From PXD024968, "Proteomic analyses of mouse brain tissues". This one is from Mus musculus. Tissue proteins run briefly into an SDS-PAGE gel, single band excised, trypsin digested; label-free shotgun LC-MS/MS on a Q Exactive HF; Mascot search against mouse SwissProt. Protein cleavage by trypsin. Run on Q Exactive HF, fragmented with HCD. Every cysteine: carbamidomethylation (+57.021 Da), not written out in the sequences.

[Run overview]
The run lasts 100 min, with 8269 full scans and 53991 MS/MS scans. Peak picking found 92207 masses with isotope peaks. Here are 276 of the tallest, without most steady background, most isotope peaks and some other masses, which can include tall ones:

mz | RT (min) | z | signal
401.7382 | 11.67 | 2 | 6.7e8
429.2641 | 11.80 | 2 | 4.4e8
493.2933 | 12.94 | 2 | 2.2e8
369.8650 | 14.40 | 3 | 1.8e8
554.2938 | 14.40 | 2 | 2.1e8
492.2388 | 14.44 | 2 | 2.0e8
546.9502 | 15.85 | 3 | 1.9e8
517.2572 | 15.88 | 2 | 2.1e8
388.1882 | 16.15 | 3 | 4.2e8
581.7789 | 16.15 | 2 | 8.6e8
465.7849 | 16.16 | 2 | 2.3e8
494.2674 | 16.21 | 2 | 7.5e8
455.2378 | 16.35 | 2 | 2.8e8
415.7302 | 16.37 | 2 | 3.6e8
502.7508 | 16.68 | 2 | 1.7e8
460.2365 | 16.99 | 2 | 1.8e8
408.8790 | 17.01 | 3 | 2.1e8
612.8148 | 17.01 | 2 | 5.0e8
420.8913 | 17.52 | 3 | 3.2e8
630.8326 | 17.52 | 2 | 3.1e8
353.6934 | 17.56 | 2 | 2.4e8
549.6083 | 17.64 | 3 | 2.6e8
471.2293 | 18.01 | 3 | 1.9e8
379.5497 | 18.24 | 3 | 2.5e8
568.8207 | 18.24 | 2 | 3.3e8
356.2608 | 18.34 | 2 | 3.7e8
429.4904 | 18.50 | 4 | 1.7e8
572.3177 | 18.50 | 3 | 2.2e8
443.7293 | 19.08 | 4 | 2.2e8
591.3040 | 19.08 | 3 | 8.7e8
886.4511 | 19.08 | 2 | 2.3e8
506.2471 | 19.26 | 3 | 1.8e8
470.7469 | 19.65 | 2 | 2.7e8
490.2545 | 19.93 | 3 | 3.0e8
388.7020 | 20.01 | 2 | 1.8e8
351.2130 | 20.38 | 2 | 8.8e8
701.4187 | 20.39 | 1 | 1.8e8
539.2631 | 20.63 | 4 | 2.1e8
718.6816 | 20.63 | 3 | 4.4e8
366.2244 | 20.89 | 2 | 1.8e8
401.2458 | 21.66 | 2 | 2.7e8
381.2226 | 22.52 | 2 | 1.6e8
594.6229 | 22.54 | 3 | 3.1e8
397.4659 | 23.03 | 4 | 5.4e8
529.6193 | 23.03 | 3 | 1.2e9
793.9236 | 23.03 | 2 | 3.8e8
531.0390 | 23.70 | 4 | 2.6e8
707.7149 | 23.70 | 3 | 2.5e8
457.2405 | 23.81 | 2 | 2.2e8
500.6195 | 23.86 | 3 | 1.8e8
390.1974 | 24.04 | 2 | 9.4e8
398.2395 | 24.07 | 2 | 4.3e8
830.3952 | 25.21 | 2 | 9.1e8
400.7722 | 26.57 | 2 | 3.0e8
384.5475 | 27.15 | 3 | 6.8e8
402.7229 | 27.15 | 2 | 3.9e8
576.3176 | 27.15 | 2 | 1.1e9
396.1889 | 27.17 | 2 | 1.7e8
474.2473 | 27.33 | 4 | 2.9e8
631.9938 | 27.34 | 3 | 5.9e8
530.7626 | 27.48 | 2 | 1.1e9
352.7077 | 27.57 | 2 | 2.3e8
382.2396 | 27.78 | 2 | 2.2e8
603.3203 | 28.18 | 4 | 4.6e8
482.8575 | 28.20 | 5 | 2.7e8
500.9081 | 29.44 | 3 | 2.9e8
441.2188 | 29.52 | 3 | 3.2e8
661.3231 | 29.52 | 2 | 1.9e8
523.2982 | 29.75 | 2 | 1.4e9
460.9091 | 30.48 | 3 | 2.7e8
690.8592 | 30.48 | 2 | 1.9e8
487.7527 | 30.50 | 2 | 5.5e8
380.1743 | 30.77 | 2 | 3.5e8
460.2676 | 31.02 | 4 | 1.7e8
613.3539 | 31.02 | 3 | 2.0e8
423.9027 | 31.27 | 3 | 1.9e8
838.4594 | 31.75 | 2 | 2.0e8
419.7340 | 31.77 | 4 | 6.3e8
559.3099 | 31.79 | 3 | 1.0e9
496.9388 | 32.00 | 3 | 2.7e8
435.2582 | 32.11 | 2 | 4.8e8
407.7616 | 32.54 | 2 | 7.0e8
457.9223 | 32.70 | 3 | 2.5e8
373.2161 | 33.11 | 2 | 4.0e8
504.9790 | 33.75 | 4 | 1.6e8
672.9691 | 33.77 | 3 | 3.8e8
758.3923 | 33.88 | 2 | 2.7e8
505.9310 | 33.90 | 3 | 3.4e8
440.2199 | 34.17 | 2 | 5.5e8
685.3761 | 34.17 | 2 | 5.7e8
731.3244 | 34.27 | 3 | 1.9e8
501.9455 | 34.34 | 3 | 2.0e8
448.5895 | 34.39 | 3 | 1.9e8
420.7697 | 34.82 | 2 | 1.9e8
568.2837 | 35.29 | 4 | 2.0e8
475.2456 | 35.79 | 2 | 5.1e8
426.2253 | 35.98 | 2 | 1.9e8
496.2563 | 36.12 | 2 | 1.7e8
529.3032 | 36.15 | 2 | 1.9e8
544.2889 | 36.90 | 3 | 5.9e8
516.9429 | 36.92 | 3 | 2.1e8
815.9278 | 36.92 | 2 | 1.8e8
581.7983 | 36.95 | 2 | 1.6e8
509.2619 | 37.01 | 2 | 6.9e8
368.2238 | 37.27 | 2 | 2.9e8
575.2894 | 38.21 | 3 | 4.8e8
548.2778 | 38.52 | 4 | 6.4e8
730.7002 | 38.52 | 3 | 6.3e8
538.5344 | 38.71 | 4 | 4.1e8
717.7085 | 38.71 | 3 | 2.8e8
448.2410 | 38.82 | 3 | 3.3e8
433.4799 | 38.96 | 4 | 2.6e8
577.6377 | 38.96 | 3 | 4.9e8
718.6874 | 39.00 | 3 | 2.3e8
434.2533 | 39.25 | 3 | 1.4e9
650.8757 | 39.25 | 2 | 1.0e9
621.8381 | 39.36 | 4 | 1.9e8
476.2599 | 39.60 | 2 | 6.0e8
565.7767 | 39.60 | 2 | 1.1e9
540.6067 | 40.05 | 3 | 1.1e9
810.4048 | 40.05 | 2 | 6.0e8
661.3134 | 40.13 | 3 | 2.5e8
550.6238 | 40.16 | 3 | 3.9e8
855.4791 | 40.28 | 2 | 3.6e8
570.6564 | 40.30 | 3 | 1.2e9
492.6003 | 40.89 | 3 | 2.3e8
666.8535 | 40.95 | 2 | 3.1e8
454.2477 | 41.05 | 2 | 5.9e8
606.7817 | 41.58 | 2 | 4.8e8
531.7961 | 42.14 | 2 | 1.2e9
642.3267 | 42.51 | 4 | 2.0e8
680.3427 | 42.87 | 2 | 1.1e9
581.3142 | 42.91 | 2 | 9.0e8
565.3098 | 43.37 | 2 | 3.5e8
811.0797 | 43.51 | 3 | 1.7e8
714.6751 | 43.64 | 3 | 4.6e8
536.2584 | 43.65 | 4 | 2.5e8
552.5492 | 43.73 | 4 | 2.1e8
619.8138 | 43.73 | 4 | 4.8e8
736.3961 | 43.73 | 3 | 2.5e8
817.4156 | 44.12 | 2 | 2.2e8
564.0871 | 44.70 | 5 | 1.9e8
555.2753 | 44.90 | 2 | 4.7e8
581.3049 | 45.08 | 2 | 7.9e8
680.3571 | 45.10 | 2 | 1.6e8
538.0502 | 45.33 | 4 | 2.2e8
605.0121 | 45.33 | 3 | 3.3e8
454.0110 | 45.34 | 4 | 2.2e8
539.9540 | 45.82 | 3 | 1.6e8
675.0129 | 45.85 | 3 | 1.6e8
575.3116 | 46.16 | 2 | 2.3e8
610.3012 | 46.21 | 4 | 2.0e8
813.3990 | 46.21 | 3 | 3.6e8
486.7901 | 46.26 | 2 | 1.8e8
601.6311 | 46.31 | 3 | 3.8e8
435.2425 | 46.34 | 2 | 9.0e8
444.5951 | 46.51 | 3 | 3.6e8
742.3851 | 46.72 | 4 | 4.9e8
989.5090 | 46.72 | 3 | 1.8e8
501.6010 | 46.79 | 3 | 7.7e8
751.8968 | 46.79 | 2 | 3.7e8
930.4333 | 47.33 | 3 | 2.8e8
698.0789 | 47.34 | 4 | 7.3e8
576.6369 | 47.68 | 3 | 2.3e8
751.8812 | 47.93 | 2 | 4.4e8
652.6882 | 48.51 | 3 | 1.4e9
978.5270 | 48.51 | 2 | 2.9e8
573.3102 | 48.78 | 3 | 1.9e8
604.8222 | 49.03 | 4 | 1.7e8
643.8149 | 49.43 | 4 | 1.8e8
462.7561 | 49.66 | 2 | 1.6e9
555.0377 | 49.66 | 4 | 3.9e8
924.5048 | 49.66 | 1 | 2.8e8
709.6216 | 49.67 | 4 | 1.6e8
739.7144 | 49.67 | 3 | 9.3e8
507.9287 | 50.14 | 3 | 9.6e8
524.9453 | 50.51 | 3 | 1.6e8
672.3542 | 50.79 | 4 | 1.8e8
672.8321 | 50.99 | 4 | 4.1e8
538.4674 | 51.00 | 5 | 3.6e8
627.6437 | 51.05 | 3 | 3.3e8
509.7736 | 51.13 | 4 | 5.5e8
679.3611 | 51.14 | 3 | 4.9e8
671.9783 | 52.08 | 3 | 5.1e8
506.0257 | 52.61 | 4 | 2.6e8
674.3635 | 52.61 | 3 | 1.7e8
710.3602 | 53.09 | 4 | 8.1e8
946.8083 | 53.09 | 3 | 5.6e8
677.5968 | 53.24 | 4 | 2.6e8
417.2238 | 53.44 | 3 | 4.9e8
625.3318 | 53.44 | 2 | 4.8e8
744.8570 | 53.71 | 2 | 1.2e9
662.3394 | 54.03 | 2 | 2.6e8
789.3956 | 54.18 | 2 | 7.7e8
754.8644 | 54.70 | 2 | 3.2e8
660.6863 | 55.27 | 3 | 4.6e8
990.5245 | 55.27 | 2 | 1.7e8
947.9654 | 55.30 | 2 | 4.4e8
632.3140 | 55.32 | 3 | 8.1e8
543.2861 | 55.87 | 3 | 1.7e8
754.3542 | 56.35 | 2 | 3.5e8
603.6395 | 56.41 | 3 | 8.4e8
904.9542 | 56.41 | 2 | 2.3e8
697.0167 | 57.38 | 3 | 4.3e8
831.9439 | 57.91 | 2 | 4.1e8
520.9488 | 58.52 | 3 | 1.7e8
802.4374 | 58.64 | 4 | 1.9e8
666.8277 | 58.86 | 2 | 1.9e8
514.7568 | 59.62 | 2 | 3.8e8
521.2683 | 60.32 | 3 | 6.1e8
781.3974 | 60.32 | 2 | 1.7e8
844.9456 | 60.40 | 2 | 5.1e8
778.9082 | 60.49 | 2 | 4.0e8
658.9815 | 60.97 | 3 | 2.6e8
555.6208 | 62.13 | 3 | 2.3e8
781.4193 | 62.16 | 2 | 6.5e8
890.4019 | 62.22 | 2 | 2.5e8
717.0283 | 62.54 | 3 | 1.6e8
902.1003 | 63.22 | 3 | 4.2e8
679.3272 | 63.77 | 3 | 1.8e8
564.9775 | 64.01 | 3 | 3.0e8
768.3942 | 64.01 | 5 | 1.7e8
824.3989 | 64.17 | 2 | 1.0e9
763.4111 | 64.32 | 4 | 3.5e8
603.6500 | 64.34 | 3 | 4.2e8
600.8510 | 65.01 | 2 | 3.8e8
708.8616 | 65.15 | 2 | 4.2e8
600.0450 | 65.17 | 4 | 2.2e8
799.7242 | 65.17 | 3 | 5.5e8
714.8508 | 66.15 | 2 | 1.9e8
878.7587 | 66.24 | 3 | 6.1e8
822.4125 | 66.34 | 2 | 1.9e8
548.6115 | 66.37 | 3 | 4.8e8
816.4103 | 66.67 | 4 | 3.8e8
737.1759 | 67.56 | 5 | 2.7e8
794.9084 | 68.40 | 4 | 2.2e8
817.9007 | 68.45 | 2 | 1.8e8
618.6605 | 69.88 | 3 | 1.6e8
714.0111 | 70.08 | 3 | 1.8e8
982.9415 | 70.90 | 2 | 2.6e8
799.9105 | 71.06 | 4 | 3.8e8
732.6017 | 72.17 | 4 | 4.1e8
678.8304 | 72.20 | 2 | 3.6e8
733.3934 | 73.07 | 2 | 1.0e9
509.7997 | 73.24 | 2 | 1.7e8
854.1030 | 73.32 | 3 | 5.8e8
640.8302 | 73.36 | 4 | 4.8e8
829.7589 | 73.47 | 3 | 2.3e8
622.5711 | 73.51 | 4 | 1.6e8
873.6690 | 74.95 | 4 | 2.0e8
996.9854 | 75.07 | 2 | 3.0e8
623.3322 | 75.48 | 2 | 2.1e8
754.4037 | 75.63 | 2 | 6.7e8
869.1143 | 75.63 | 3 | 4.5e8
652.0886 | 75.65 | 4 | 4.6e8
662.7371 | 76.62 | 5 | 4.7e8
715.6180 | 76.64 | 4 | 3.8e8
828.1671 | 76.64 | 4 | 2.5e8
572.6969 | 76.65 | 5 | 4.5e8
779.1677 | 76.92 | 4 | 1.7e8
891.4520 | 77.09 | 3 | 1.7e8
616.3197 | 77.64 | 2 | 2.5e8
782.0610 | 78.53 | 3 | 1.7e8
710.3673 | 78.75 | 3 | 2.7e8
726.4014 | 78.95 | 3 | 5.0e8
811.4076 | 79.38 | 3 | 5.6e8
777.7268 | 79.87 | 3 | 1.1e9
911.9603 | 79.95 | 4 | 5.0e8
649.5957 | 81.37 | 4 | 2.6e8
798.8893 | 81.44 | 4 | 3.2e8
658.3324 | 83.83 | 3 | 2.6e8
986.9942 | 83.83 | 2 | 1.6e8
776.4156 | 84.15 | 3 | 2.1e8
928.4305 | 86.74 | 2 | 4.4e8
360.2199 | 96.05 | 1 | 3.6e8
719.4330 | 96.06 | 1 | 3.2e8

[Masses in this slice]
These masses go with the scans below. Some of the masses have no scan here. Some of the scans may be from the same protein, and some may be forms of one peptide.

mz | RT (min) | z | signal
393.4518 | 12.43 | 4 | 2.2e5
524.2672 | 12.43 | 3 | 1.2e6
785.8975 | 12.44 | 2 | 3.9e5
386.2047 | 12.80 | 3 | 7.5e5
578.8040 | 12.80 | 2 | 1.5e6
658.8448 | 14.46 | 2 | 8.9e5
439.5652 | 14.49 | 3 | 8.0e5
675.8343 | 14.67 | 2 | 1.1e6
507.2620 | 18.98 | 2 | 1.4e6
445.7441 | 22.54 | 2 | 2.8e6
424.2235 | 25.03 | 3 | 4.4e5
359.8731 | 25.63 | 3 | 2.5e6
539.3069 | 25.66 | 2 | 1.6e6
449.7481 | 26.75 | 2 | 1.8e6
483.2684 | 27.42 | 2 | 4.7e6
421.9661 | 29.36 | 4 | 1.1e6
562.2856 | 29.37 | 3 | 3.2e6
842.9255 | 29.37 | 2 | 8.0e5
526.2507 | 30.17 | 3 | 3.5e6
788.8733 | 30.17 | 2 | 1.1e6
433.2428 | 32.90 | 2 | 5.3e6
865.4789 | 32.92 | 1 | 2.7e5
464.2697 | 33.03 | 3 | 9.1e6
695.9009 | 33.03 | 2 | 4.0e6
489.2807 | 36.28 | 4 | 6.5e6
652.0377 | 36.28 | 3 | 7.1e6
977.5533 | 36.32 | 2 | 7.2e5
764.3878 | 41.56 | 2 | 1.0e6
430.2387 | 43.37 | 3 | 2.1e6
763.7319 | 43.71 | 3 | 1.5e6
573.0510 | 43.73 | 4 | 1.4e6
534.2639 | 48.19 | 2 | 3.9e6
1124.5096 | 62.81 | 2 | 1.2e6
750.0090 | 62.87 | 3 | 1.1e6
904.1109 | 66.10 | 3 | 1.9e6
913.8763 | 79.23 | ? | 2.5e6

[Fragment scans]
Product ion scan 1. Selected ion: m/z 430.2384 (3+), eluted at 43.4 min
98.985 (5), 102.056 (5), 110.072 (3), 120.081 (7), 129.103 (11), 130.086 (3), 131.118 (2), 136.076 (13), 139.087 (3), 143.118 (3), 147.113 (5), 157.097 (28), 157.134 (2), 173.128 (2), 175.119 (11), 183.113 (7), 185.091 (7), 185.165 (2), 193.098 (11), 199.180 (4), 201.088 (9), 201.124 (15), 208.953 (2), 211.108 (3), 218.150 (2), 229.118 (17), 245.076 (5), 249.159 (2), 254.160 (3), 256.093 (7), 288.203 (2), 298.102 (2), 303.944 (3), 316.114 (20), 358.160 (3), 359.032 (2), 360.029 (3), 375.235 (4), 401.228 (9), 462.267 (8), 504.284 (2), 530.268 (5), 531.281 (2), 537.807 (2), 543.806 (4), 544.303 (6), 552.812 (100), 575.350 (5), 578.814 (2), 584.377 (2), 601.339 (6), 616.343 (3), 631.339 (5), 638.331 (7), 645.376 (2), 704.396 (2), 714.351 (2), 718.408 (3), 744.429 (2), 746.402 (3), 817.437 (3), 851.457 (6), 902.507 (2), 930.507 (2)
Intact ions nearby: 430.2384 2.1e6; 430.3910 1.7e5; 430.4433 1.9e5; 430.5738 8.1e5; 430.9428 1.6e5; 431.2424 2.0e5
Fragment matches: y1 +R 175.119, y2 +L 288.203, y3 +S 375.235, y4 +S 462.267, y5 +L 575.350, y6 +E 704.396, y7 +F 851.457, y8^2+ +R 504.284, y9^2+ +P 552.812, y10^2+ +P 601.339, y10^3+ 401.228, b2 +SP 185.091, b6 714.351, y9-H2O^2+ 543.806, y9-NH3^2+ 544.303, a2 157.097, int. LS-CO 173.128, int. LS-H2O 183.113, int. LS 201.124, int. PR 254.160, int. PRFE 530.268, imm E 102.056, imm F 120.081
Best candidate: SPPRFELSSLR (prob. 99%)
From: Titin (Ttn, A2ASS6)

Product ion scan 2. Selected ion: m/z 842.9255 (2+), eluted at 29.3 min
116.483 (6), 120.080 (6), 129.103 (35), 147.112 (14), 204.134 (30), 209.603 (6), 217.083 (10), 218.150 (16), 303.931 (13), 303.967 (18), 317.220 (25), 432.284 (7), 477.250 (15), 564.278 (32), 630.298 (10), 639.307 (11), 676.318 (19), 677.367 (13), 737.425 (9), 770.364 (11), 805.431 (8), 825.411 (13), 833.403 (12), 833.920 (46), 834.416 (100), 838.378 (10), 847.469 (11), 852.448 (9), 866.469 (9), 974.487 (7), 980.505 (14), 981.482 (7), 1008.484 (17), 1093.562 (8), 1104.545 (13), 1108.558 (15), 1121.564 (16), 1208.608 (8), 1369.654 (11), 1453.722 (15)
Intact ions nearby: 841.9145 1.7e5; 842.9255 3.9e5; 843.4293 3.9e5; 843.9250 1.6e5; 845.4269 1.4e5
Fragment matches: y1 +K 147.112, y2 +G 204.134, y3 +I 317.220, y4 +C 477.250, y5 +S 564.278, y6 +L 677.367, y8 +GI 847.469, b7 838.378, b9 +GI 1008.484, b10 +L 1121.564, b11 +S 1208.608, y1-H2O 129.103, b10-NH3 1104.545, b12-NH3^2+ 676.318, p-H2O^2+ 833.920, p-NH3^2+ 834.416
Best candidate: QASHREEGILSCIGK (prob. 99%)
From: Titin (Ttn, A2ASS6)

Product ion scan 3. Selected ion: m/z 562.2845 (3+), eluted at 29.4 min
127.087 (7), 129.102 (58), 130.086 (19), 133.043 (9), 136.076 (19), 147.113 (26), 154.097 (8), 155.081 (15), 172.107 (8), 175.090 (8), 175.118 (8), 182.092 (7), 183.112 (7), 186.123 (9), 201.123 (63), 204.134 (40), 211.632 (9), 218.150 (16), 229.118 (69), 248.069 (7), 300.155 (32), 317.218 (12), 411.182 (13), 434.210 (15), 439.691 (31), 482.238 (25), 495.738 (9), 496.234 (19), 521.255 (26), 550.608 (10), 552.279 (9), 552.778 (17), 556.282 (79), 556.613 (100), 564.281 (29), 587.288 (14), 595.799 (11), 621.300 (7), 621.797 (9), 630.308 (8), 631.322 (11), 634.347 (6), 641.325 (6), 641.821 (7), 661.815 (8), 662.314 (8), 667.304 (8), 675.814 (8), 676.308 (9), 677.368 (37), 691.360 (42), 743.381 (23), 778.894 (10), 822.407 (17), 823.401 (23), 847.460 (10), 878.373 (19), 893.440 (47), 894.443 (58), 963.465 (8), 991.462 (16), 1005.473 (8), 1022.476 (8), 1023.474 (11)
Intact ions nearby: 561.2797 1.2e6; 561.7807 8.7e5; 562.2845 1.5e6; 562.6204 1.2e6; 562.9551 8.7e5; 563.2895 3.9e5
The same neutral mass as scan 2, in a different charge state and at about the same time. The peaks in common include scan 2's y1, y2, y3, y5, y6 and y8.
Fragment matches: y1 +K 147.113, y2 +G 204.134, y3 +I 317.218, y5 +SC 564.281, y6 +L 677.368, y8 +GI 847.460, y11^2+ +REE 631.322, y13^2+ +SH 743.381, y14^2+ +A 778.894, y1-H2O 129.102, y1-NH3 130.086, y2-H2O 186.123, y12-NH3^2+ 691.360, b2-H2O 182.092, b7-NH3^2+ 411.182, b8-NH3 878.373, b8-NH3^2+ 439.691, b9-NH3 991.462, b9-H2O^2+ 495.738, b9-NH3^2+ 496.234, b10-H2O^2+ 552.279, b10-NH3^2+ 552.778, b11-H2O^2+ 595.799, b12-H2O^2+ 675.814, b12-NH3^2+ 676.308, a2 172.107, p-H2O^3+ 556.282, p-NH3^3+ 556.613, int. LS-H2O 183.112, int. LS 201.123, int. SC 248.069, int. EGI 300.155, imm C(cam) 133.043
Best candidate: QASHREEGILSCIGK (prob. 99%)
From: Titin (Ttn, A2ASS6)

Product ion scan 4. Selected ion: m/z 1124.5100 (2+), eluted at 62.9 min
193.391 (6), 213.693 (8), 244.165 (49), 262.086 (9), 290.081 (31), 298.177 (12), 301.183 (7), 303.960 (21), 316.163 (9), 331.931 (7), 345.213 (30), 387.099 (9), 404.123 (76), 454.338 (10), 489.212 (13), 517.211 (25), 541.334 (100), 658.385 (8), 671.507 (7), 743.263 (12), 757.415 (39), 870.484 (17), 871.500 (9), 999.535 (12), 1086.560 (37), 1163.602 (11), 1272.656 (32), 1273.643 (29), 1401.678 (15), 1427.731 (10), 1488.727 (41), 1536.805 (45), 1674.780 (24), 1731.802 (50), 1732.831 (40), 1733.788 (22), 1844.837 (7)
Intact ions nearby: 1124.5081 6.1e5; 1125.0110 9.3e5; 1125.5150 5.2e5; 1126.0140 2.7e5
Fragment matches: y2 +PK 244.165, y3 +T 345.213, y5 +PV 541.334, y7 +SE 757.415, y8 +I 870.484, y9 +E 999.535, y10 +S 1086.560, y11 +W 1272.656, y12 +E 1401.678, y13 +S 1488.727, y15 +GE 1674.780, y16 +G 1731.802, b2 +CE 290.081, b3 +N 404.123, b4 +L 517.211, b3-NH3 387.099, b7-NH3 743.263, a2 262.086, a4 489.212, int. PVT 298.177
Best candidate: CENLGGESEWSEISEPVTPK (prob. 99%)
From: Titin (Ttn, A2ASS6)

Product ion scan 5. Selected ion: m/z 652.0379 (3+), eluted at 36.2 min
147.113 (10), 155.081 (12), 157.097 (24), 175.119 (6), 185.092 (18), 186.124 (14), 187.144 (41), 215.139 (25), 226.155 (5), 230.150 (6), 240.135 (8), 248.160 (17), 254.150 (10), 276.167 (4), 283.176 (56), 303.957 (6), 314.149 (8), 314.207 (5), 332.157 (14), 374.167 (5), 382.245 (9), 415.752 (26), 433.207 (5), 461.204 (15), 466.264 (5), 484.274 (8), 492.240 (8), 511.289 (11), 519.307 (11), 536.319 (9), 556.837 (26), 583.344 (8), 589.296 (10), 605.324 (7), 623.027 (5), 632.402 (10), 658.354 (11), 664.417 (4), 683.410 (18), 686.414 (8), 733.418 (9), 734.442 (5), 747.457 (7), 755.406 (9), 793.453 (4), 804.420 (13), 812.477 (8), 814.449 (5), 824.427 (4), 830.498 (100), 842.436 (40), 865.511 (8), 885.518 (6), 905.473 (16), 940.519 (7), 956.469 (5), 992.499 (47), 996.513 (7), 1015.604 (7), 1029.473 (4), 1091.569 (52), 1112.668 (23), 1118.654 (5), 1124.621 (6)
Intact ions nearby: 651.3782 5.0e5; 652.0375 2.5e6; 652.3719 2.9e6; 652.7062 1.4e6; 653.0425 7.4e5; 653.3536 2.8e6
Fragment matches: y1 +K 147.113, y2 +T 248.160, y5 +TAV 519.307, y6 +I 632.402, y8 +PT 830.498, y8^2+ 415.752, y10 +GK 1015.604, y11 +P 1112.668, y11^2+ 556.837, y14^2+ +PGV 683.410, y15^2+ +K 747.457, y17^2+ +FE 885.518, y18^3+ +P 623.027, b2 +SP 185.092, b3 +F 332.157, b4 +E 461.204, b5 +K 589.296, b8 +PGV 842.436, b10 +PG 996.513, b11 +K 1124.621, y2-H2O 230.150, y8-H2O 812.477, b3-H2O 314.149, b8-H2O 824.427, a2 157.097, a4 433.207, a8 814.449, int. PG 155.081, int. GK 186.124, int. TI-CO 187.144, int. TI 215.139, int. KP 226.155, int. PGV 254.150, int. KPG 283.176, int. KPGV 382.245, int. PTITA 484.274, int. PGVPGK 536.319, int. PTITAV 583.344
Best candidate: SPFEKPGVPGKPTITAVTK (prob. 99%)
From: Titin (Ttn, A2ASS6)

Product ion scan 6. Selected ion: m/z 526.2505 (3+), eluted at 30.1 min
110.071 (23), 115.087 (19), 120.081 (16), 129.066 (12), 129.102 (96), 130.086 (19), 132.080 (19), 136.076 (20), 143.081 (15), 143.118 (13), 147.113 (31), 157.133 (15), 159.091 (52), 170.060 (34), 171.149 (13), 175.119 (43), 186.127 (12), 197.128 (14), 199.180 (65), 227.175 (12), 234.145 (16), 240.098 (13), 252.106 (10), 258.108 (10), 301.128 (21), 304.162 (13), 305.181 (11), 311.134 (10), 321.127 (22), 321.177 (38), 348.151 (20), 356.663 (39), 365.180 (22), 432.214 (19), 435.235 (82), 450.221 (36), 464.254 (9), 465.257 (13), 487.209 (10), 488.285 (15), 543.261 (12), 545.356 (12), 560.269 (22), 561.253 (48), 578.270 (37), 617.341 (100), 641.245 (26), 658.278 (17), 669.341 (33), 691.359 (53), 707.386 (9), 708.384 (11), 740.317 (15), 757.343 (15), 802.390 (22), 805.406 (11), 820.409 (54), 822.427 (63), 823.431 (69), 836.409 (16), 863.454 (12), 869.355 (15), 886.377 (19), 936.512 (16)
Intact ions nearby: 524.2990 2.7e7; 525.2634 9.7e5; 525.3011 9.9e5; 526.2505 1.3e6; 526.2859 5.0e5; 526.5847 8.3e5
Fragment matches: y1 +K 147.113, y2 +S 234.145, y3 +S 321.177, y4 +E 450.221, y5 +Q 578.270, y6 +L 691.359, y7 +E 820.409, b3 +WYH 487.209, b4^2+ +N 301.128, b5 +G 658.278, b6 +V 757.343, b7 +E 886.377, y1-H2O 129.102, y1-NH3 130.086, y4-H2O 432.214, y5-H2O 560.269, y5-NH3 561.253, y7-H2O 802.390, b5-NH3 641.245, b5-NH3^2+ 321.127, b6-NH3 740.317, b7-NH3 869.355, imm H 110.071, imm Y 136.076, imm W 159.091
Best candidate: WYHNGVELQESSK (prob. 99%)
From: Titin (Ttn, A2ASS6)

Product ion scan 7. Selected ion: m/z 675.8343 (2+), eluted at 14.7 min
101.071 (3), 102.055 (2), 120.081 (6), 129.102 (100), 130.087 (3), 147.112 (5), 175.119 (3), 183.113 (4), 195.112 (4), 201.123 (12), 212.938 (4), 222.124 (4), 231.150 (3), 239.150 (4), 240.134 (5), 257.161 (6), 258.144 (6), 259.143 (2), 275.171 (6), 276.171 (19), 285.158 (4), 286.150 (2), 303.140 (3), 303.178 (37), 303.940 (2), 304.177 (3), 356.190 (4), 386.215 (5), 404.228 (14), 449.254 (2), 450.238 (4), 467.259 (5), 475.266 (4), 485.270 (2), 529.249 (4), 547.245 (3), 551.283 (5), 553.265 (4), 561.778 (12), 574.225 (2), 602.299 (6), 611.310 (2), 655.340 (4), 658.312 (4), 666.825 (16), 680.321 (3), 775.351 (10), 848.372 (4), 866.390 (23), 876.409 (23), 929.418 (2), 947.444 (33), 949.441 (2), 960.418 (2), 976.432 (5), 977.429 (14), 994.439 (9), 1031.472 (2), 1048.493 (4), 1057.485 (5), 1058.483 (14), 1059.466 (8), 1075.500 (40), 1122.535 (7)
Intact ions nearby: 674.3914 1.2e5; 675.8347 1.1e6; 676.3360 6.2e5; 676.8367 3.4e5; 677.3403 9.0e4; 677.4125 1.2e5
Fragment matches: y1 +R 175.119, y2 +Q 303.178, y4 +ED 547.245, y6 +VE 775.351, y7 +T 876.409, y8 +A 947.444, y9 +Q 1075.500, y10^2+ +K 602.299, b2 +FK 276.171, b3 +Q 404.228, b4 +A 475.266, b9 1048.493, y2-NH3 286.150, y9-H2O 1057.485, y9-NH3 1058.483, y9-H2O^2+ 529.249, b2-NH3 259.143, b3-H2O 386.215, b9-NH3 1031.472, p-H2O^2+ 666.825, int. TV-H2O 183.113, int. TV 201.123, int. KQ 257.161, imm Q 101.071, imm E 102.055, imm F 120.081
Best candidate: FKQATVEEDQR (prob. 99%)
From: Titin (Ttn, A2ASS6)
Probably co-isolated: EVKQGEEFEQK/2 at m/z 675.83, with y1 147.112, y2 275.171, b4 485.270, y4 551.283, y5 680.321, y7 866.390, y9 1122.535

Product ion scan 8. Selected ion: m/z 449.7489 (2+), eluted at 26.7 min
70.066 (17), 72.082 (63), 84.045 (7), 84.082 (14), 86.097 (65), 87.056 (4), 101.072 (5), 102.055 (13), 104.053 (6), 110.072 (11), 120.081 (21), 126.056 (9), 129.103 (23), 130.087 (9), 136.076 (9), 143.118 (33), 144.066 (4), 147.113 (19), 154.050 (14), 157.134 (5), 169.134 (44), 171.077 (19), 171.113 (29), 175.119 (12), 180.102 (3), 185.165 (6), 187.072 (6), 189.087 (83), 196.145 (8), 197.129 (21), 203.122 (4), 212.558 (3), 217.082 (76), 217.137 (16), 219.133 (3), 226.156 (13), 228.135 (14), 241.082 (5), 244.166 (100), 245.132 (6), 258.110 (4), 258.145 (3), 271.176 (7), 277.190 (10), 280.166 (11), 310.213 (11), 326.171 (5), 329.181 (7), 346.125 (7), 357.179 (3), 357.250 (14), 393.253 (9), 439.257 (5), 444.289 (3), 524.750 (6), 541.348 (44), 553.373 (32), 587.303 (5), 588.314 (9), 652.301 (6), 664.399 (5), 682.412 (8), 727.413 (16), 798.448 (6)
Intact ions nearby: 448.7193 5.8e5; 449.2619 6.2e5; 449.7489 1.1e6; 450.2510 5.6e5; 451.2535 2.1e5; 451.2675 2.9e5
Fragment matches: y1 +K 147.113, y2 +P 244.166, y3 +I 357.250, y5 +PV 553.373, y5^2+ 277.190, y6 +E 682.412, b2 +SE 217.082, b3 +E 346.125, y1-H2O 129.103, y1-NH3 130.087, y2-H2O 226.156, y6-H2O 664.399, a2 189.087, int. PV-CO 169.134, int. PV 197.129, int. PVI 310.213, int. EPV 326.171, int. EPVI 439.257, imm P 70.066, imm V 72.082, imm E-H2O 84.045, imm K-NH3 84.082, imm L/I 86.097, imm E 102.055
Best candidate: SEEPVIPK (prob. 99%)
From: Titin (Ttn, A2ASS6)

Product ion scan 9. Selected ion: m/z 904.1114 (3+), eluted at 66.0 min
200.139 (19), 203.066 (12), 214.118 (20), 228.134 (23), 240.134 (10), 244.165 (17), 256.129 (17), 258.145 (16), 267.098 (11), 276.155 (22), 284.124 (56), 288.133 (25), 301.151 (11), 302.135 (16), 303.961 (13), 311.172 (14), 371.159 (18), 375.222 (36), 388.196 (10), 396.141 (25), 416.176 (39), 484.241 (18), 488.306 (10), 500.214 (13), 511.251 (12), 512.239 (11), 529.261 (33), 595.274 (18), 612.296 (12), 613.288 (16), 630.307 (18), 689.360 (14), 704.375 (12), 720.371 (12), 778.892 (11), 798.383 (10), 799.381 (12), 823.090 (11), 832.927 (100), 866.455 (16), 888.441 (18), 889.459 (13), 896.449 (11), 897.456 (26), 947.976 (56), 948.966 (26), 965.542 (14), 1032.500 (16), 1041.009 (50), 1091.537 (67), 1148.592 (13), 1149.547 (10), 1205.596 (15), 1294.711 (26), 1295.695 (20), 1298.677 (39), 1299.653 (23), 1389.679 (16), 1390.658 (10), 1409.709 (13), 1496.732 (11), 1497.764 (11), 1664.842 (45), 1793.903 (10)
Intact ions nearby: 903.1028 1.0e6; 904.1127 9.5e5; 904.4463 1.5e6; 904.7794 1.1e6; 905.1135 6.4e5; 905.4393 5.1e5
Fragment matches: y2 +EK 276.155, y3 +V 375.222, y4 +I 488.306, y7 +TNY 866.455, y8 +V 965.542, y12 1294.711, y13 +D 1409.709, y14 +S 1496.732, y16 +PA 1664.842, y16^2+ 832.927, y17 +E 1793.903, y17^2+ 897.456, y18^2+ +T 947.976, y19^2+ +W 1041.009, y20^2+ +T 1091.537, b2 +DS 203.066, b3 +V 302.135, b4 +N 416.176, b5 +L 529.261, b6 +T 630.307, y2-H2O 258.145, y17-H2O^2+ 888.441, y19-NH3^2+ 1032.500, b3-H2O 284.124, b5-H2O 511.251, b5-NH3 512.239, b6-H2O 612.296, b6-NH3 613.288, b7-H2O 798.383, int. NL-CO 200.139, int. VN 214.118, int. NL 228.134, int. PAS 256.129, int. TW 288.133, int. SVN 301.151
Best candidate: DSVNLTWTEPASDGGSKVTNYIVEK (prob. 99%)
From: Titin (Ttn, A2ASS6)

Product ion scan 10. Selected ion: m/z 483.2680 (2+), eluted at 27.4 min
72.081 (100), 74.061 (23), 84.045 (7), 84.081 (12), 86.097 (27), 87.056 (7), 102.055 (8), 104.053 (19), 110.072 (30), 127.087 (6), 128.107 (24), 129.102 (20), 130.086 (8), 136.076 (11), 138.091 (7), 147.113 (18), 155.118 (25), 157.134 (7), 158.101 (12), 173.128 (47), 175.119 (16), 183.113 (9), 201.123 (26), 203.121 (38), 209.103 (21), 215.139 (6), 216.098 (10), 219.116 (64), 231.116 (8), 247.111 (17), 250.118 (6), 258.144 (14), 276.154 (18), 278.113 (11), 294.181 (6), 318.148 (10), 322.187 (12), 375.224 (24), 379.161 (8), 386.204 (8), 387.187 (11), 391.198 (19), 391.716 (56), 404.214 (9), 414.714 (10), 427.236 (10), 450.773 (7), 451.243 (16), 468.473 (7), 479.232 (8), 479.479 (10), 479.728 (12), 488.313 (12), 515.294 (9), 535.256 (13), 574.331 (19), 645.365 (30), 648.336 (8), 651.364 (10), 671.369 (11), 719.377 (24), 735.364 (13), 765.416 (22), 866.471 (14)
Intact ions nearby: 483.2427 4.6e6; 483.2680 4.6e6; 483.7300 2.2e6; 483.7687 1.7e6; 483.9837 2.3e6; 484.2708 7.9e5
Relative to scan 9, this peptide measures about 1744.79 Da lighter. The peaks in common include scan 9's y2, y3, y4 and y7.
Fragment matches: y1 +K 147.113, y2 +E 276.154, y3 +V 375.224, y4 +I 488.313, y5 +Y 651.364, y6 +N 765.416, y7 +T 866.471, b2 +VT 201.123, y1-H2O 129.102, y1-NH3 130.086, y2-H2O 258.144, b2-H2O 183.113, a2 173.128, int. TNY 379.161, int. NYI 391.198, imm V 72.081, imm T 74.061, imm E-H2O 84.045, imm K-NH3 84.081, imm L/I 86.097, imm N 87.056, imm E 102.055, imm Y 136.076
Best candidate: VTNYIVEK (prob. 99%)
From: Titin (Ttn, A2ASS6)
Probably co-isolated: M[Oxidation]VALMQEK/2 at m/z 483.24, with b2 247.111, b3 318.148, y3 404.214, y4 535.256, y5 648.336, y6 719.377

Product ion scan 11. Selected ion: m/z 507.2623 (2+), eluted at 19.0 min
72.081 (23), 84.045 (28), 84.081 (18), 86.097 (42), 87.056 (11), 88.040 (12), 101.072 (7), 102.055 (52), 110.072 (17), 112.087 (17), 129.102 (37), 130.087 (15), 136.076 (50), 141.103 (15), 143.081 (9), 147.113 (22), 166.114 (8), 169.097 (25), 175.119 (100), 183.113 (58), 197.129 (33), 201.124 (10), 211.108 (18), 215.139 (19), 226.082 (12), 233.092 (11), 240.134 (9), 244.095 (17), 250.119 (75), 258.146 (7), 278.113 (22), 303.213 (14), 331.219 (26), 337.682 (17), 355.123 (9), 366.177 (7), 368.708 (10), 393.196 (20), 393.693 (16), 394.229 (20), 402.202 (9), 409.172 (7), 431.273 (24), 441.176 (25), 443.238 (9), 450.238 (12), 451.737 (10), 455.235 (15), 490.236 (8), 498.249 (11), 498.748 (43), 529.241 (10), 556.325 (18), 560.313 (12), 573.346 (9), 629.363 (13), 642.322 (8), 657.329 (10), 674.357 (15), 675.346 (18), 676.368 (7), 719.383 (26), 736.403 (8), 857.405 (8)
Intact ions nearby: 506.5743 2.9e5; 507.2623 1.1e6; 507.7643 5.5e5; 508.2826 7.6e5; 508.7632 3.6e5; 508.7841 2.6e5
Fragment matches: y1 +R 175.119, y2 +R 331.219, y4 +LE 573.346, y5 +Y 736.403, y5^2+ 368.708, y6^2+ +Y 450.238, b2 +NY 278.113, b3 +Y 441.176, y3-NH3 443.238, y4-NH3 556.325, y5-NH3 719.383, a1 87.056, a2 250.119, p-NH3^2+ 498.748, imm E-H2O 84.045, imm L/I 86.097, imm E 102.055, imm R-NH3 112.087, imm Y 136.076
Best candidate: NYYLERR (prob. 99%)
From: Titin (Ttn, A2ASS6)

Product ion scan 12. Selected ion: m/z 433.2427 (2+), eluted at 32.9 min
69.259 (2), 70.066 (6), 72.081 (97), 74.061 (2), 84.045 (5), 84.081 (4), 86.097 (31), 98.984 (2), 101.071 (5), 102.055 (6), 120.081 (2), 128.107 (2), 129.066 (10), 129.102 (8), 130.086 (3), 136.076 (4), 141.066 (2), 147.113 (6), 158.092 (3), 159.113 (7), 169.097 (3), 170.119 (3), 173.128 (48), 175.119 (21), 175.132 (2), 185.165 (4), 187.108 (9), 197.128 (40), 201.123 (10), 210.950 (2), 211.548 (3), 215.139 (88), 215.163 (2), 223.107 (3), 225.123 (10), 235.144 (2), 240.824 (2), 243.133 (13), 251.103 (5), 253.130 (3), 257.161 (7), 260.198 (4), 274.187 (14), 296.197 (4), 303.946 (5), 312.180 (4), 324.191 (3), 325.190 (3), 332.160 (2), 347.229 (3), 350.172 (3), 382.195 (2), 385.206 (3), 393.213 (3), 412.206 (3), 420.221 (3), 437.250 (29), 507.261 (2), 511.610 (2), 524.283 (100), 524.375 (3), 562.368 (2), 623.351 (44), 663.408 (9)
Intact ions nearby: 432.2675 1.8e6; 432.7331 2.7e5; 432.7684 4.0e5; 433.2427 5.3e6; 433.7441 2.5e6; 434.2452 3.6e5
Fragment matches: y1 +R 175.119, y2 +V 274.187, y3 +Y 437.250, y4 +S 524.283, y5 +V 623.351, y5^2+ 312.180, b2 +EI 243.133, y1-NH3 158.092, y2-NH3 257.161, y3-NH3 420.221, y4-NH3 507.261, b2-H2O 225.123, b3-H2O 324.191, a1 102.055, a2 215.139, int. VS-CO 159.113, int. VS-H2O 169.097, int. VS 187.108, int. SY-CO 223.107, int. SY 251.103, int. VSY-H2O 332.160, int. VSY 350.172, imm V 72.081, imm E-H2O 84.045, imm L/I 86.097, imm Y 136.076
Best candidate: EIVSYVR (prob. 99%)
From: Titin (Ttn, A2ASS6) (or a close relative)

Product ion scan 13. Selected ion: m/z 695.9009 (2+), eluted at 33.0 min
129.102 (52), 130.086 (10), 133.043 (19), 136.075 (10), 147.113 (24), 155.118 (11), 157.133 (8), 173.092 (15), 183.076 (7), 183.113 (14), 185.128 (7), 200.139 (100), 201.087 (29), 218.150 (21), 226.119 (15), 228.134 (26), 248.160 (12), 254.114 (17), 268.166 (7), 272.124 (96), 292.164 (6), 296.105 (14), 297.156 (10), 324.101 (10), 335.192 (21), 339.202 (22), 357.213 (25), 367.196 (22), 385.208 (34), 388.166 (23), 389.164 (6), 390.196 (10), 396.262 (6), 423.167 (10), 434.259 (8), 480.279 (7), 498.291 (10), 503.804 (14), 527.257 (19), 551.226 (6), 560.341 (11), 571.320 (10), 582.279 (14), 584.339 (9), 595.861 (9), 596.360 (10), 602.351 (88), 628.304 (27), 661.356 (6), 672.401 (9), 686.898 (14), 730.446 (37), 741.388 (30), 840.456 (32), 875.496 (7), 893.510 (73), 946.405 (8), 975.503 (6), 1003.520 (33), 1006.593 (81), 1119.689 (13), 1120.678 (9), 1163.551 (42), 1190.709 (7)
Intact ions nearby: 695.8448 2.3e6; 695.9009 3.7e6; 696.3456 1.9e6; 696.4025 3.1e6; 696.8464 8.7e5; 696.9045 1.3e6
Fragment matches: y1 +K 147.113, y2 +T 248.160, y3 +S 335.192, y4 +V 434.259, y6 +PA 602.351, y7 +K 730.446, y8 +Y 893.510, y9 +L 1006.593, y9^2+ 503.804, y10^2+ +I 560.341, y11 +A 1190.709, y11^2+ 595.861, b2 +EA 201.087, b3 +A 272.124, b4 +I 385.208, b5 +L 498.291, b6 +Y 661.356, y1-H2O 129.102, y1-NH3 130.086, y6-H2O 584.339, y7-NH3^2+ 357.213, y8-H2O 875.496, b2-H2O 183.076, b3-H2O 254.114, b4-H2O 367.196, b5-H2O 480.279, a2 173.092, p-H2O^2+ 686.898, int. AI-CO 157.133, int. AI 185.128, int. PAV 268.166, int. YK 292.164, int. KPAV 396.262, imm Y 136.075, y11^2+ isotope 596.360
Best candidate: EAAILYKPAVSTK (prob. 99%)
From: Titin (Ttn, A2ASS6)
Probably co-isolated: NICYVITHGDAK/2 at m/z 695.84, with y2 218.150, b2 228.134, b3 388.166, y4 390.196, y5 527.257, b4 551.226, y6 628.304, y7 741.388, y8 840.456, y9 1003.520, y10 1163.551

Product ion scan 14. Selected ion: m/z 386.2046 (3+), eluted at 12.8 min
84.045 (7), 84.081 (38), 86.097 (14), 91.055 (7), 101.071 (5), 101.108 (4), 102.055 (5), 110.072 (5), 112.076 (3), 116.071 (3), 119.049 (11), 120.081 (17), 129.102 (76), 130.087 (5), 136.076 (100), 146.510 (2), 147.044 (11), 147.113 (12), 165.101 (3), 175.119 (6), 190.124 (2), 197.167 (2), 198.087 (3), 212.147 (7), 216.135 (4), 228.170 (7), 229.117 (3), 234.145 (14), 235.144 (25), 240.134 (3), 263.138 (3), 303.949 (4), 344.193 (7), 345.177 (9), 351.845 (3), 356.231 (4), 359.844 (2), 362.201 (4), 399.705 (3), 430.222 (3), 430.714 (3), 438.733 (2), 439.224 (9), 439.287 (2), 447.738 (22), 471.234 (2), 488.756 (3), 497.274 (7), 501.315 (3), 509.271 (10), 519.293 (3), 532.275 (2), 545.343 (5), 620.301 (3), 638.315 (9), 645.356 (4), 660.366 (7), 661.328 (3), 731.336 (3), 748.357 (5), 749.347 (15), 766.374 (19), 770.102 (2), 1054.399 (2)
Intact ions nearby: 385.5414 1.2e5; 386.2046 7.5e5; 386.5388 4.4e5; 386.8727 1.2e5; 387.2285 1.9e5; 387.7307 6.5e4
Fragment matches: y1 +K 147.113, y2 +S 234.145, y3 +Q 362.201, y4 +F 509.271, y5 +E 638.315, y6 +Q 766.374, y7^2+ +K 447.738, y8^2+ +V 497.274, b2 +YV 263.138, b4 +KQ 519.293, y1-H2O 129.102, y1-NH3 130.087, y2-H2O 216.135, y3-H2O 344.193, y3-NH3 345.177, y5-H2O 620.301, y6-H2O 748.357, y6-NH3 749.347, y7-H2O^2+ 438.733, y7-NH3^2+ 439.224, y8-NH3^2+ 488.756, a2 235.144, int. VK 228.170, int. VKQ 356.231, imm E-H2O 84.045, imm K-NH3 84.081, imm Q 101.071, imm K 101.108, imm E 102.055, imm F 120.081, imm Y 136.076
Best candidate: YVKQEFQSK (prob. 99%)
From: Titin (Ttn, A2ASS6)

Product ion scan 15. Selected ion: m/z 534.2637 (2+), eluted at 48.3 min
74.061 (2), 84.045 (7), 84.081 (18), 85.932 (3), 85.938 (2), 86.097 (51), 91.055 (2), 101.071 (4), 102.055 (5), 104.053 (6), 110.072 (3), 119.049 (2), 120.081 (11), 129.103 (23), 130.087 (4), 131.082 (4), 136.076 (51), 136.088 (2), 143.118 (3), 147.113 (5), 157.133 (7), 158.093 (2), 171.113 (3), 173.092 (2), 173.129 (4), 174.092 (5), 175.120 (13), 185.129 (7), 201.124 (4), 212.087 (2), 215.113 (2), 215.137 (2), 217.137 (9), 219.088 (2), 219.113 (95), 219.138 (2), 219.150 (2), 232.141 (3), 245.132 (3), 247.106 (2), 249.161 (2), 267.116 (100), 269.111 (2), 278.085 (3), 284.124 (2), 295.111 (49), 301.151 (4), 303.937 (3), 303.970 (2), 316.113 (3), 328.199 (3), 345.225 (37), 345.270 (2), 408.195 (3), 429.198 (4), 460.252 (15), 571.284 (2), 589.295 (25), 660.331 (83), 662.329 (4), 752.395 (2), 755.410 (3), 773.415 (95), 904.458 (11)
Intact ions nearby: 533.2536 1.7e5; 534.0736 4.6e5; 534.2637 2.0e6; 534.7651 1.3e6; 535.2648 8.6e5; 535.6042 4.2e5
Fragment matches: y1 +R 175.120, y2 +G 232.141, y3 +L 345.225, y4 +D 460.252, y5 +E 589.295, y6 +A 660.331, y7 +I 773.415, y8 +M 904.458, b2 +YM 295.111, b3 +I 408.195, y1-NH3 158.093, y2-NH3 215.113, y3-NH3 328.199, y5-H2O 571.284, y7-H2O 755.410, a2 267.116, int. LG-CO 143.118, int. IA-CO 157.133, int. LG 171.113, int. IA 185.129, int. MI-CO 217.137, int. MI 245.132, int. AED 316.113, int. IAED 429.198, imm E-H2O 84.045, imm L/I 86.097, imm E 102.055, imm M 104.053, imm Y 136.076
Best candidate: YMIAEDLGR (prob. 99%)
From: Titin (Ttn, A2ASS6)

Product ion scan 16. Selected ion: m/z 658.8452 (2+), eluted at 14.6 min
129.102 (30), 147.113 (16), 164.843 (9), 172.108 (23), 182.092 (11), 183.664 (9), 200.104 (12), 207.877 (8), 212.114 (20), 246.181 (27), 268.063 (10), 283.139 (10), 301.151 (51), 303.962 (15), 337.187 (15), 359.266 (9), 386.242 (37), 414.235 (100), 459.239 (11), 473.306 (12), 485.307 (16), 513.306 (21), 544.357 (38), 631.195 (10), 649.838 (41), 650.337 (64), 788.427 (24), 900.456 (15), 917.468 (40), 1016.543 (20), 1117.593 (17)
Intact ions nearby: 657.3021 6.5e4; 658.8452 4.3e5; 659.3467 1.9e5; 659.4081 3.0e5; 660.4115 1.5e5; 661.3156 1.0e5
Fragment matches: y1 +K 147.113, y4 +QRI 544.357, y6 +ED 788.427, y7 +E 917.468, y7^2+ 459.239, y8 +V 1016.543, y9 +T 1117.593, b2 +QA 200.104, b3 +T 301.151, y1-H2O 129.102, b2-H2O 182.092, b3-H2O 283.139, a2 172.108, p-H2O^2+ 649.838, p-NH3^2+ 650.337
Best candidate: QATVEEDQRIK (prob. 99%)
From: Titin (Ttn, A2ASS6)

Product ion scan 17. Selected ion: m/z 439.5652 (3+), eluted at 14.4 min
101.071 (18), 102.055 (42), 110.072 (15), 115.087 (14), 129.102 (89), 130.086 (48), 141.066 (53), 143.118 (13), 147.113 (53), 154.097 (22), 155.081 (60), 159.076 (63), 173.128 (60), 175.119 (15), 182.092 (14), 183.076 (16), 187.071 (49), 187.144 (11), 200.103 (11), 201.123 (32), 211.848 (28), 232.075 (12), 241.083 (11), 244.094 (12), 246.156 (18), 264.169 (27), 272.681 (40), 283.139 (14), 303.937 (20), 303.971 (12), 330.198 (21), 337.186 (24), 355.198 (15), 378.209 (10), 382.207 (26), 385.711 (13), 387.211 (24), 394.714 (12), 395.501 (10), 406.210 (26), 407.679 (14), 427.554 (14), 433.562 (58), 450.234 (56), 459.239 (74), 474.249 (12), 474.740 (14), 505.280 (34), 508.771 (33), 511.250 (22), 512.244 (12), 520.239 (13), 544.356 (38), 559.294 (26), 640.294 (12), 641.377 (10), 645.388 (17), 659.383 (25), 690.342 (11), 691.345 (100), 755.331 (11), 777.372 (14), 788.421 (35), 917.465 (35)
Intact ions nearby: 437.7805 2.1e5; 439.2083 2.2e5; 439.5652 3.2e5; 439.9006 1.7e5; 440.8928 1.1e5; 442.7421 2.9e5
Same neutral mass as scan 16, in a different charge state and at about the same time. Shared peaks include scan 16's b2, y1, y4, y6, y7 and y7^2+.
Fragment matches: y1 +K 147.113, y4 +QRI 544.356, y4^2+ 272.681, y5 +D 659.383, y5^2+ 330.198, y6 +E 788.421, y6^2+ 394.714, y7 +E 917.465, y7^2+ 459.239, y8^2+ +V 508.771, y9^2+ +T 559.294, b2 +QA 200.103, y1-H2O 129.102, y1-NH3 130.086, y4-NH3^2+ 264.169, y5-H2O 641.377, y6-H2O^2+ 385.711, y7-H2O^2+ 450.234, b2-H2O 182.092, b2-NH3 183.076, b3-H2O 283.139, b4-H2O 382.207, b5-H2O 511.250, b6-H2O 640.294, b9-H2O^2+ 520.239, a1 101.071, p-H2O^3+ 433.562, int. TV-CO 173.128, int. TV 201.123, int. DQ 244.094, imm E 102.055
Best candidate: QATVEEDQRIK (prob. 99%)
From: Titin (Ttn, A2ASS6)

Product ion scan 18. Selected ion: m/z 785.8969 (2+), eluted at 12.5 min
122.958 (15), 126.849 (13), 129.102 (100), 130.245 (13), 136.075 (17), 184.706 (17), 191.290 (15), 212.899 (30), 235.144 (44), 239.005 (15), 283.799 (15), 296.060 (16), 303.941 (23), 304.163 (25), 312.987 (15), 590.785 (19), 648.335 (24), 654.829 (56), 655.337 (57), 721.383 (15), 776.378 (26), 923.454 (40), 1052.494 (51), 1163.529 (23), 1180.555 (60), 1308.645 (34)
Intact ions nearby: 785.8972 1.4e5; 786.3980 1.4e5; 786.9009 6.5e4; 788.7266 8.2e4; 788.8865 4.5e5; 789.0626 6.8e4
Against scan 14, this peptide measures about 414.19 Da heavier. Moved by the same mass, divided by the ion's charge: scan 14's y3 to 776.378 (y6 here), y5 to 1052.494 (y8 here), y6 to 1180.555 (y9 here), y7^2+ to 654.829 (y10^2+ here).
Fragment matches: y2 +ER 304.163, y6 776.378, y8 +EF 1052.494, y9 +Q 1180.555, y9^2+ 590.785, y10 +K 1308.645, y10^2+ 654.829, b5 648.335, b7 +FQ 923.454, y9-NH3 1163.529, a2 235.144, imm Y 136.075, y10^2+ isotope 655.337
Best candidate: YVKQEFQSKEER (prob. 99%)
From: Titin (Ttn, A2ASS6)

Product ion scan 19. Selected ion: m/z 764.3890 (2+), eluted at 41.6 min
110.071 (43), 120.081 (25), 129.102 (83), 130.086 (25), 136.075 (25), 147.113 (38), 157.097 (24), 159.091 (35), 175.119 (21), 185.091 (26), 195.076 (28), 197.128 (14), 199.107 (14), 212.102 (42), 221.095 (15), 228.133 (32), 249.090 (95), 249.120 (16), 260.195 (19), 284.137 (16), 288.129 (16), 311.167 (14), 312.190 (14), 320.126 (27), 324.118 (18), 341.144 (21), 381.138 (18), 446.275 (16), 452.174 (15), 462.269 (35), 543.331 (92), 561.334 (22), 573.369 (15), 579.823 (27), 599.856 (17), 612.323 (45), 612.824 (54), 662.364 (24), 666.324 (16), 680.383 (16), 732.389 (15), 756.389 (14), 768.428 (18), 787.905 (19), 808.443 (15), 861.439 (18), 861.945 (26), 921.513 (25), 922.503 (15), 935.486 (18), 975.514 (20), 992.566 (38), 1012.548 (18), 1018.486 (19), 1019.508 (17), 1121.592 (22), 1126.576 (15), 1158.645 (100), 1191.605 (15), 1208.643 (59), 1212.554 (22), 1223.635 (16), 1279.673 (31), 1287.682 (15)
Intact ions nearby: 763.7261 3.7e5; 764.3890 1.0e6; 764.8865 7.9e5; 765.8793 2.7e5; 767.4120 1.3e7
Fragment matches: y1 +K 147.113, y2 +L 260.195, y3 +W 446.275, y4 +P 543.331, y5 +H 680.383, y6 +Q 808.443, y8 +AL 992.566, y9 +E 1121.592, y10 +S 1208.643, y11 +A 1279.673, b2 +M[Oxidation]T 249.090, b3 +A 320.126, y1-H2O 129.102, y1-NH3 130.086, y10-NH3 1191.605, b2-CH4SO 185.091, b10-CH4SO 1018.486, a2 221.095, imm H 110.071, imm W 159.091
Best candidate: M[Oxidation]TASEALQHPWLK (prob. 90%)
From: Titin (Ttn, A2ASS6)

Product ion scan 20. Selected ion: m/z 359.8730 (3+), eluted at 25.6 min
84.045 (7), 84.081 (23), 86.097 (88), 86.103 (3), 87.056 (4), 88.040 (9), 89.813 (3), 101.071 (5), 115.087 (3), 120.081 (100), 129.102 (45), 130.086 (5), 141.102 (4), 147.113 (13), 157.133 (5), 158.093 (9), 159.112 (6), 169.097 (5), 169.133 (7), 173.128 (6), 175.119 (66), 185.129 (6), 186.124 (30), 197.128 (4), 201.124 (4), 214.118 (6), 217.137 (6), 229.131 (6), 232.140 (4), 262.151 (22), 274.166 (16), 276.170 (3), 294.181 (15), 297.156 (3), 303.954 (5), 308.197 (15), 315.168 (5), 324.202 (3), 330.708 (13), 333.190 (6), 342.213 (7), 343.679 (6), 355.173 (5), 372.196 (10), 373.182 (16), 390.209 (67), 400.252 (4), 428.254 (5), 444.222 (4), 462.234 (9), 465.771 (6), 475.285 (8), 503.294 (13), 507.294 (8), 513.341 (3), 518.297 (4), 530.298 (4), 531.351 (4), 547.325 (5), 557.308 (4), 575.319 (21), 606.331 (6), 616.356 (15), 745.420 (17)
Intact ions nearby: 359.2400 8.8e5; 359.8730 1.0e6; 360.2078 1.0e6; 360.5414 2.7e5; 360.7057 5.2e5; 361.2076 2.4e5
Fragment matches: y1 +R 175.119, y2 +S 262.151, y3 +Q 390.209, y4 +I 503.294, y6 +EL 745.420, y8^2+ +GK 465.771, b3 +FGK 333.190, b4 +E 462.234, b5 +L 575.319, y1-NH3 158.093, y3-H2O 372.196, y3-NH3 373.182, y7-H2O^2+ 428.254, b4-H2O 444.222, b5-H2O 557.308, a5 547.325, int. GK 186.124, int. GKE-H2O 297.156, int. GKE 315.168, imm E-H2O 84.045, imm K-NH3 84.081, imm L/I 86.097, imm Q 101.071, imm F 120.081
Best candidate: FGKELIQSR (prob. 99%)
From: Titin (Ttn, A2ASS6)

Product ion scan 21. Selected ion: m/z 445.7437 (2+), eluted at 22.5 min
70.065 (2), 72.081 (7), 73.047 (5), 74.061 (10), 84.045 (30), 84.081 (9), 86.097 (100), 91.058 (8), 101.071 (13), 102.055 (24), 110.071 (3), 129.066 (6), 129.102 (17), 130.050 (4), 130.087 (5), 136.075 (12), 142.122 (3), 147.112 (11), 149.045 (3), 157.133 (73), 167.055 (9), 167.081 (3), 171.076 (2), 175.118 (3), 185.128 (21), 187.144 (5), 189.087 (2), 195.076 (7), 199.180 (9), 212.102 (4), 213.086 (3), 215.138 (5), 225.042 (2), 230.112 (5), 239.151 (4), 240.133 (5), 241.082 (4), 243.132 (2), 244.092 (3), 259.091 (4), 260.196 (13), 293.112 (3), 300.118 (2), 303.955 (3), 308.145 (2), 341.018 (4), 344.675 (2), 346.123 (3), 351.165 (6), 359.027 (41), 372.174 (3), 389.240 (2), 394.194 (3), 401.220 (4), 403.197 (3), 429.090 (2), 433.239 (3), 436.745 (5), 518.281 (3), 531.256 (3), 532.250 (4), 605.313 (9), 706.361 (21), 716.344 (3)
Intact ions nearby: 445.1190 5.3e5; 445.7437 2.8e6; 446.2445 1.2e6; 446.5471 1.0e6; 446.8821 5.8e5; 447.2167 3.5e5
Fragment matches: y1 +K 147.112, y2 +I 260.196, y3 +E 389.240, y4 +E 518.281, y5 +S 605.313, y6 +T 706.361, b2 +AL 185.128, y1-H2O 129.102, y1-NH3 130.087, y6-H2O^2+ 344.675, y7-H2O^2+ 401.220, a2 157.133, int. TS-H2O 171.076, int. LT-CO 187.144, int. TS 189.087, int. LT 215.138, int. EE-H2O 241.082, int. EI 243.132, int. EE 259.091, int. SEE 346.123, int. EEI 372.174, imm T 74.061, imm E-H2O 84.045, imm K-NH3 84.081, imm L/I 86.097, imm E 102.055
Best candidate: ALTSEEIK (prob. 99%)
From: Titin (Ttn, A2ASS6)

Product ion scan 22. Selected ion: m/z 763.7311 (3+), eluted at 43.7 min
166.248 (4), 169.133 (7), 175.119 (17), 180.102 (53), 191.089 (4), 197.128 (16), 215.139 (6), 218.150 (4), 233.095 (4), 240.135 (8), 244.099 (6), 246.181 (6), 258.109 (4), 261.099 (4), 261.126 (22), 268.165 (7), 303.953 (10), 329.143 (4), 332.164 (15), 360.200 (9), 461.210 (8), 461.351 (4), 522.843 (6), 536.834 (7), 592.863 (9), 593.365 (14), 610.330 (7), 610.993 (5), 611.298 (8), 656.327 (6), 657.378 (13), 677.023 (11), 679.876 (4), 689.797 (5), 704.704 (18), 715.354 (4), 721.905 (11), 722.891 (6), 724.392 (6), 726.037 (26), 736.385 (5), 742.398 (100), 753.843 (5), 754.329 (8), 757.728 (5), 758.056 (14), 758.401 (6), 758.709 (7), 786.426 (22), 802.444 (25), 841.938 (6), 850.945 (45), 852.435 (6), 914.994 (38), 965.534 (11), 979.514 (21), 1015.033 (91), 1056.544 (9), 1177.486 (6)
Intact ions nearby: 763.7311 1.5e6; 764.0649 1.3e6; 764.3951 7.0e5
Fragment matches: y1 +R 175.119, y7 802.444, y10^2+ +LLR 592.863, y11^2+ +E 657.378, y12^2+ +E 721.905, y13^2+ +E 786.426, y14^2+ +E 850.945, y15^2+ +K 914.994, y16^2+ +E 979.514, y17^2+ +A 1015.033, y17^3+ 677.023, y18^3+ +M[Oxidation] 726.037, b2 +IM[Oxidation] 261.126, b3 +A 332.164, b4 +E 461.210, y14-H2O^2+ 841.938, b2-CH4SO 197.128, b3-CH4SO 268.165, p-CH4SO^3+ 742.398, p-H2O^3+ 757.728, p-NH3^3+ 758.056
Best candidate: IM[Oxidation]AEKEEEELLRPVTTTQR (prob. 99%)
From: Titin (Ttn, A2ASS6)

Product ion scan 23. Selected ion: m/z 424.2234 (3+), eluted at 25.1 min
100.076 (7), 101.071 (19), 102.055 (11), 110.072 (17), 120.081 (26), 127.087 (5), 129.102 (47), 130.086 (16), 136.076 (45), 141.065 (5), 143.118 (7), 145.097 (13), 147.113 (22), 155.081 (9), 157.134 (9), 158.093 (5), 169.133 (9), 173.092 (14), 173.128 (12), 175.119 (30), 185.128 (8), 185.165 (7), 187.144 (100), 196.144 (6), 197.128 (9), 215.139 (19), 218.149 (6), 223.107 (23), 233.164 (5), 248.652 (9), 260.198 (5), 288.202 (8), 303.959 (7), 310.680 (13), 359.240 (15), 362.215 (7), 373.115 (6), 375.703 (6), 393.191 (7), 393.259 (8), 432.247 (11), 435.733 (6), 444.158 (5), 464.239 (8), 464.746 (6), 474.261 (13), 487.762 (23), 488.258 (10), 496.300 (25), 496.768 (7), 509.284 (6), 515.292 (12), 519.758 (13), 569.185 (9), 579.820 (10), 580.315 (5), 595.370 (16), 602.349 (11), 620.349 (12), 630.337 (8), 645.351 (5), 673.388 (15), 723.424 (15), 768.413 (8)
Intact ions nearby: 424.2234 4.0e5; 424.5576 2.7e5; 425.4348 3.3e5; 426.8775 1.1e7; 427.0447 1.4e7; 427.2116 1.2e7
Fragment matches: y1 +R 175.119, y2 +L 288.202, y3 +A 359.240, y4 +H 496.300, y4^2+ 248.652, y5 +V 595.370, y7 +GA 723.424, y7^2+ 362.215, y8^2+ +M[Oxidation] 435.733, y9^2+ +G 464.239, b2 +TL 215.139, y1-NH3 158.093, y9-CH4SO^2+ 432.247, y10-H2O^2+ 519.758, b2-H2O 197.128, a2 187.144, imm E 102.055, imm H 110.072
Best candidate: TLEGM[Oxidation]GAVHALR (prob. 99%)
From: Titin (Ttn, A2ASS6)

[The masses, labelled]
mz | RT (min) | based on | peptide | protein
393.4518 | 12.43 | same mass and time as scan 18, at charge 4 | YVKQEFQSKEER | Ttn
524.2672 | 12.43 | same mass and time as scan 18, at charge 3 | YVKQEFQSKEER | Ttn
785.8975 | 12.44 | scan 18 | YVKQEFQSKEER | Ttn
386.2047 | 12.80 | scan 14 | YVKQEFQSK | Ttn
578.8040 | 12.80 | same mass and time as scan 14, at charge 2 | YVKQEFQSK | Ttn
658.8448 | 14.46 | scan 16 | QATVEEDQRIK | Ttn
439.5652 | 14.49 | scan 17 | QATVEEDQRIK | Ttn
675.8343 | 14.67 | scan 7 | FKQATVEEDQR | Ttn
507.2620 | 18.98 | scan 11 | NYYLERR | Ttn
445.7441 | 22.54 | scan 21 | ALTSEEIK | Ttn
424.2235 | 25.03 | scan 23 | TLEGM[Oxidation]GAVHALR | Ttn
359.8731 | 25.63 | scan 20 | FGKELIQSR | Ttn
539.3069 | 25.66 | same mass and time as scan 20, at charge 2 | FGKELIQSR | Ttn
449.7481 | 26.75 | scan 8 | SEEPVIPK | Ttn
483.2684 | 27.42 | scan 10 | VTNYIVEK | Ttn
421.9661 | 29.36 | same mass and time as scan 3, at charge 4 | QASHREEGILSCIGK | Ttn
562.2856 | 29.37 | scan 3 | QASHREEGILSCIGK | Ttn
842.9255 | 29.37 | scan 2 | QASHREEGILSCIGK | Ttn
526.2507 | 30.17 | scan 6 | WYHNGVELQESSK | Ttn
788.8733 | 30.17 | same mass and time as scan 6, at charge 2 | WYHNGVELQESSK | Ttn
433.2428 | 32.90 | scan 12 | EIVSYVR | Ttn (or a close relative)
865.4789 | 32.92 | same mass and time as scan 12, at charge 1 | EIVSYVR | Ttn (or a close relative)
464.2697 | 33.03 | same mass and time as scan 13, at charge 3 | EAAILYKPAVSTK | Ttn
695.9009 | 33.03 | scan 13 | EAAILYKPAVSTK | Ttn
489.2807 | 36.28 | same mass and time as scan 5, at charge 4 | SPFEKPGVPGKPTITAVTK | Ttn
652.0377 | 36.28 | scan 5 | SPFEKPGVPGKPTITAVTK | Ttn
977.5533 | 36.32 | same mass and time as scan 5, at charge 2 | SPFEKPGVPGKPTITAVTK | Ttn
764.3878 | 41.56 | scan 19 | M[Oxidation]TASEALQHPWLK | Ttn
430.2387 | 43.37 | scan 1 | SPPRFELSSLR | Ttn
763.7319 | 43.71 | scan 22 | IM[Oxidation]AEKEEEELLRPVTTTQR | Ttn
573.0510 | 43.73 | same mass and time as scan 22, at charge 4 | IM[Oxidation]AEKEEEELLRPVTTTQR | Ttn
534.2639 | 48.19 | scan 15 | YMIAEDLGR | Ttn
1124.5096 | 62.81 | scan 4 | CENLGGESEWSEISEPVTPK | Ttn
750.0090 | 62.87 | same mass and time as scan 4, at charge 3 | CENLGGESEWSEISEPVTPK | Ttn
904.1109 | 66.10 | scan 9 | DSVNLTWTEPASDGGSKVTNYIVEK | Ttn
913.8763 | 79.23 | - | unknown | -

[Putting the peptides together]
- Scans 1, 2, 3, 4, 5, 6, 7, 8, 9, 10, 11, 12, 13, 14, 15, 16, 17, 18, 19, 20, 21, 22 and 23: 21 peptides of Titin (Ttn, A2ASS6). These scans cover residues 32105-32112, 32358-32366, 32609-32627, 32647-32653, 32690-32709, 32819-32830, 32925-32949, 33040-33048, 33136-33142, 33283-33295, 33678-33689, 33725-33737, 33768-33780, 33920-33930, 33985-34003, 34196-34208, 34765-34772 and 34887-34901 of its 35213 residues. 1 of the peptides could also come from a close relative.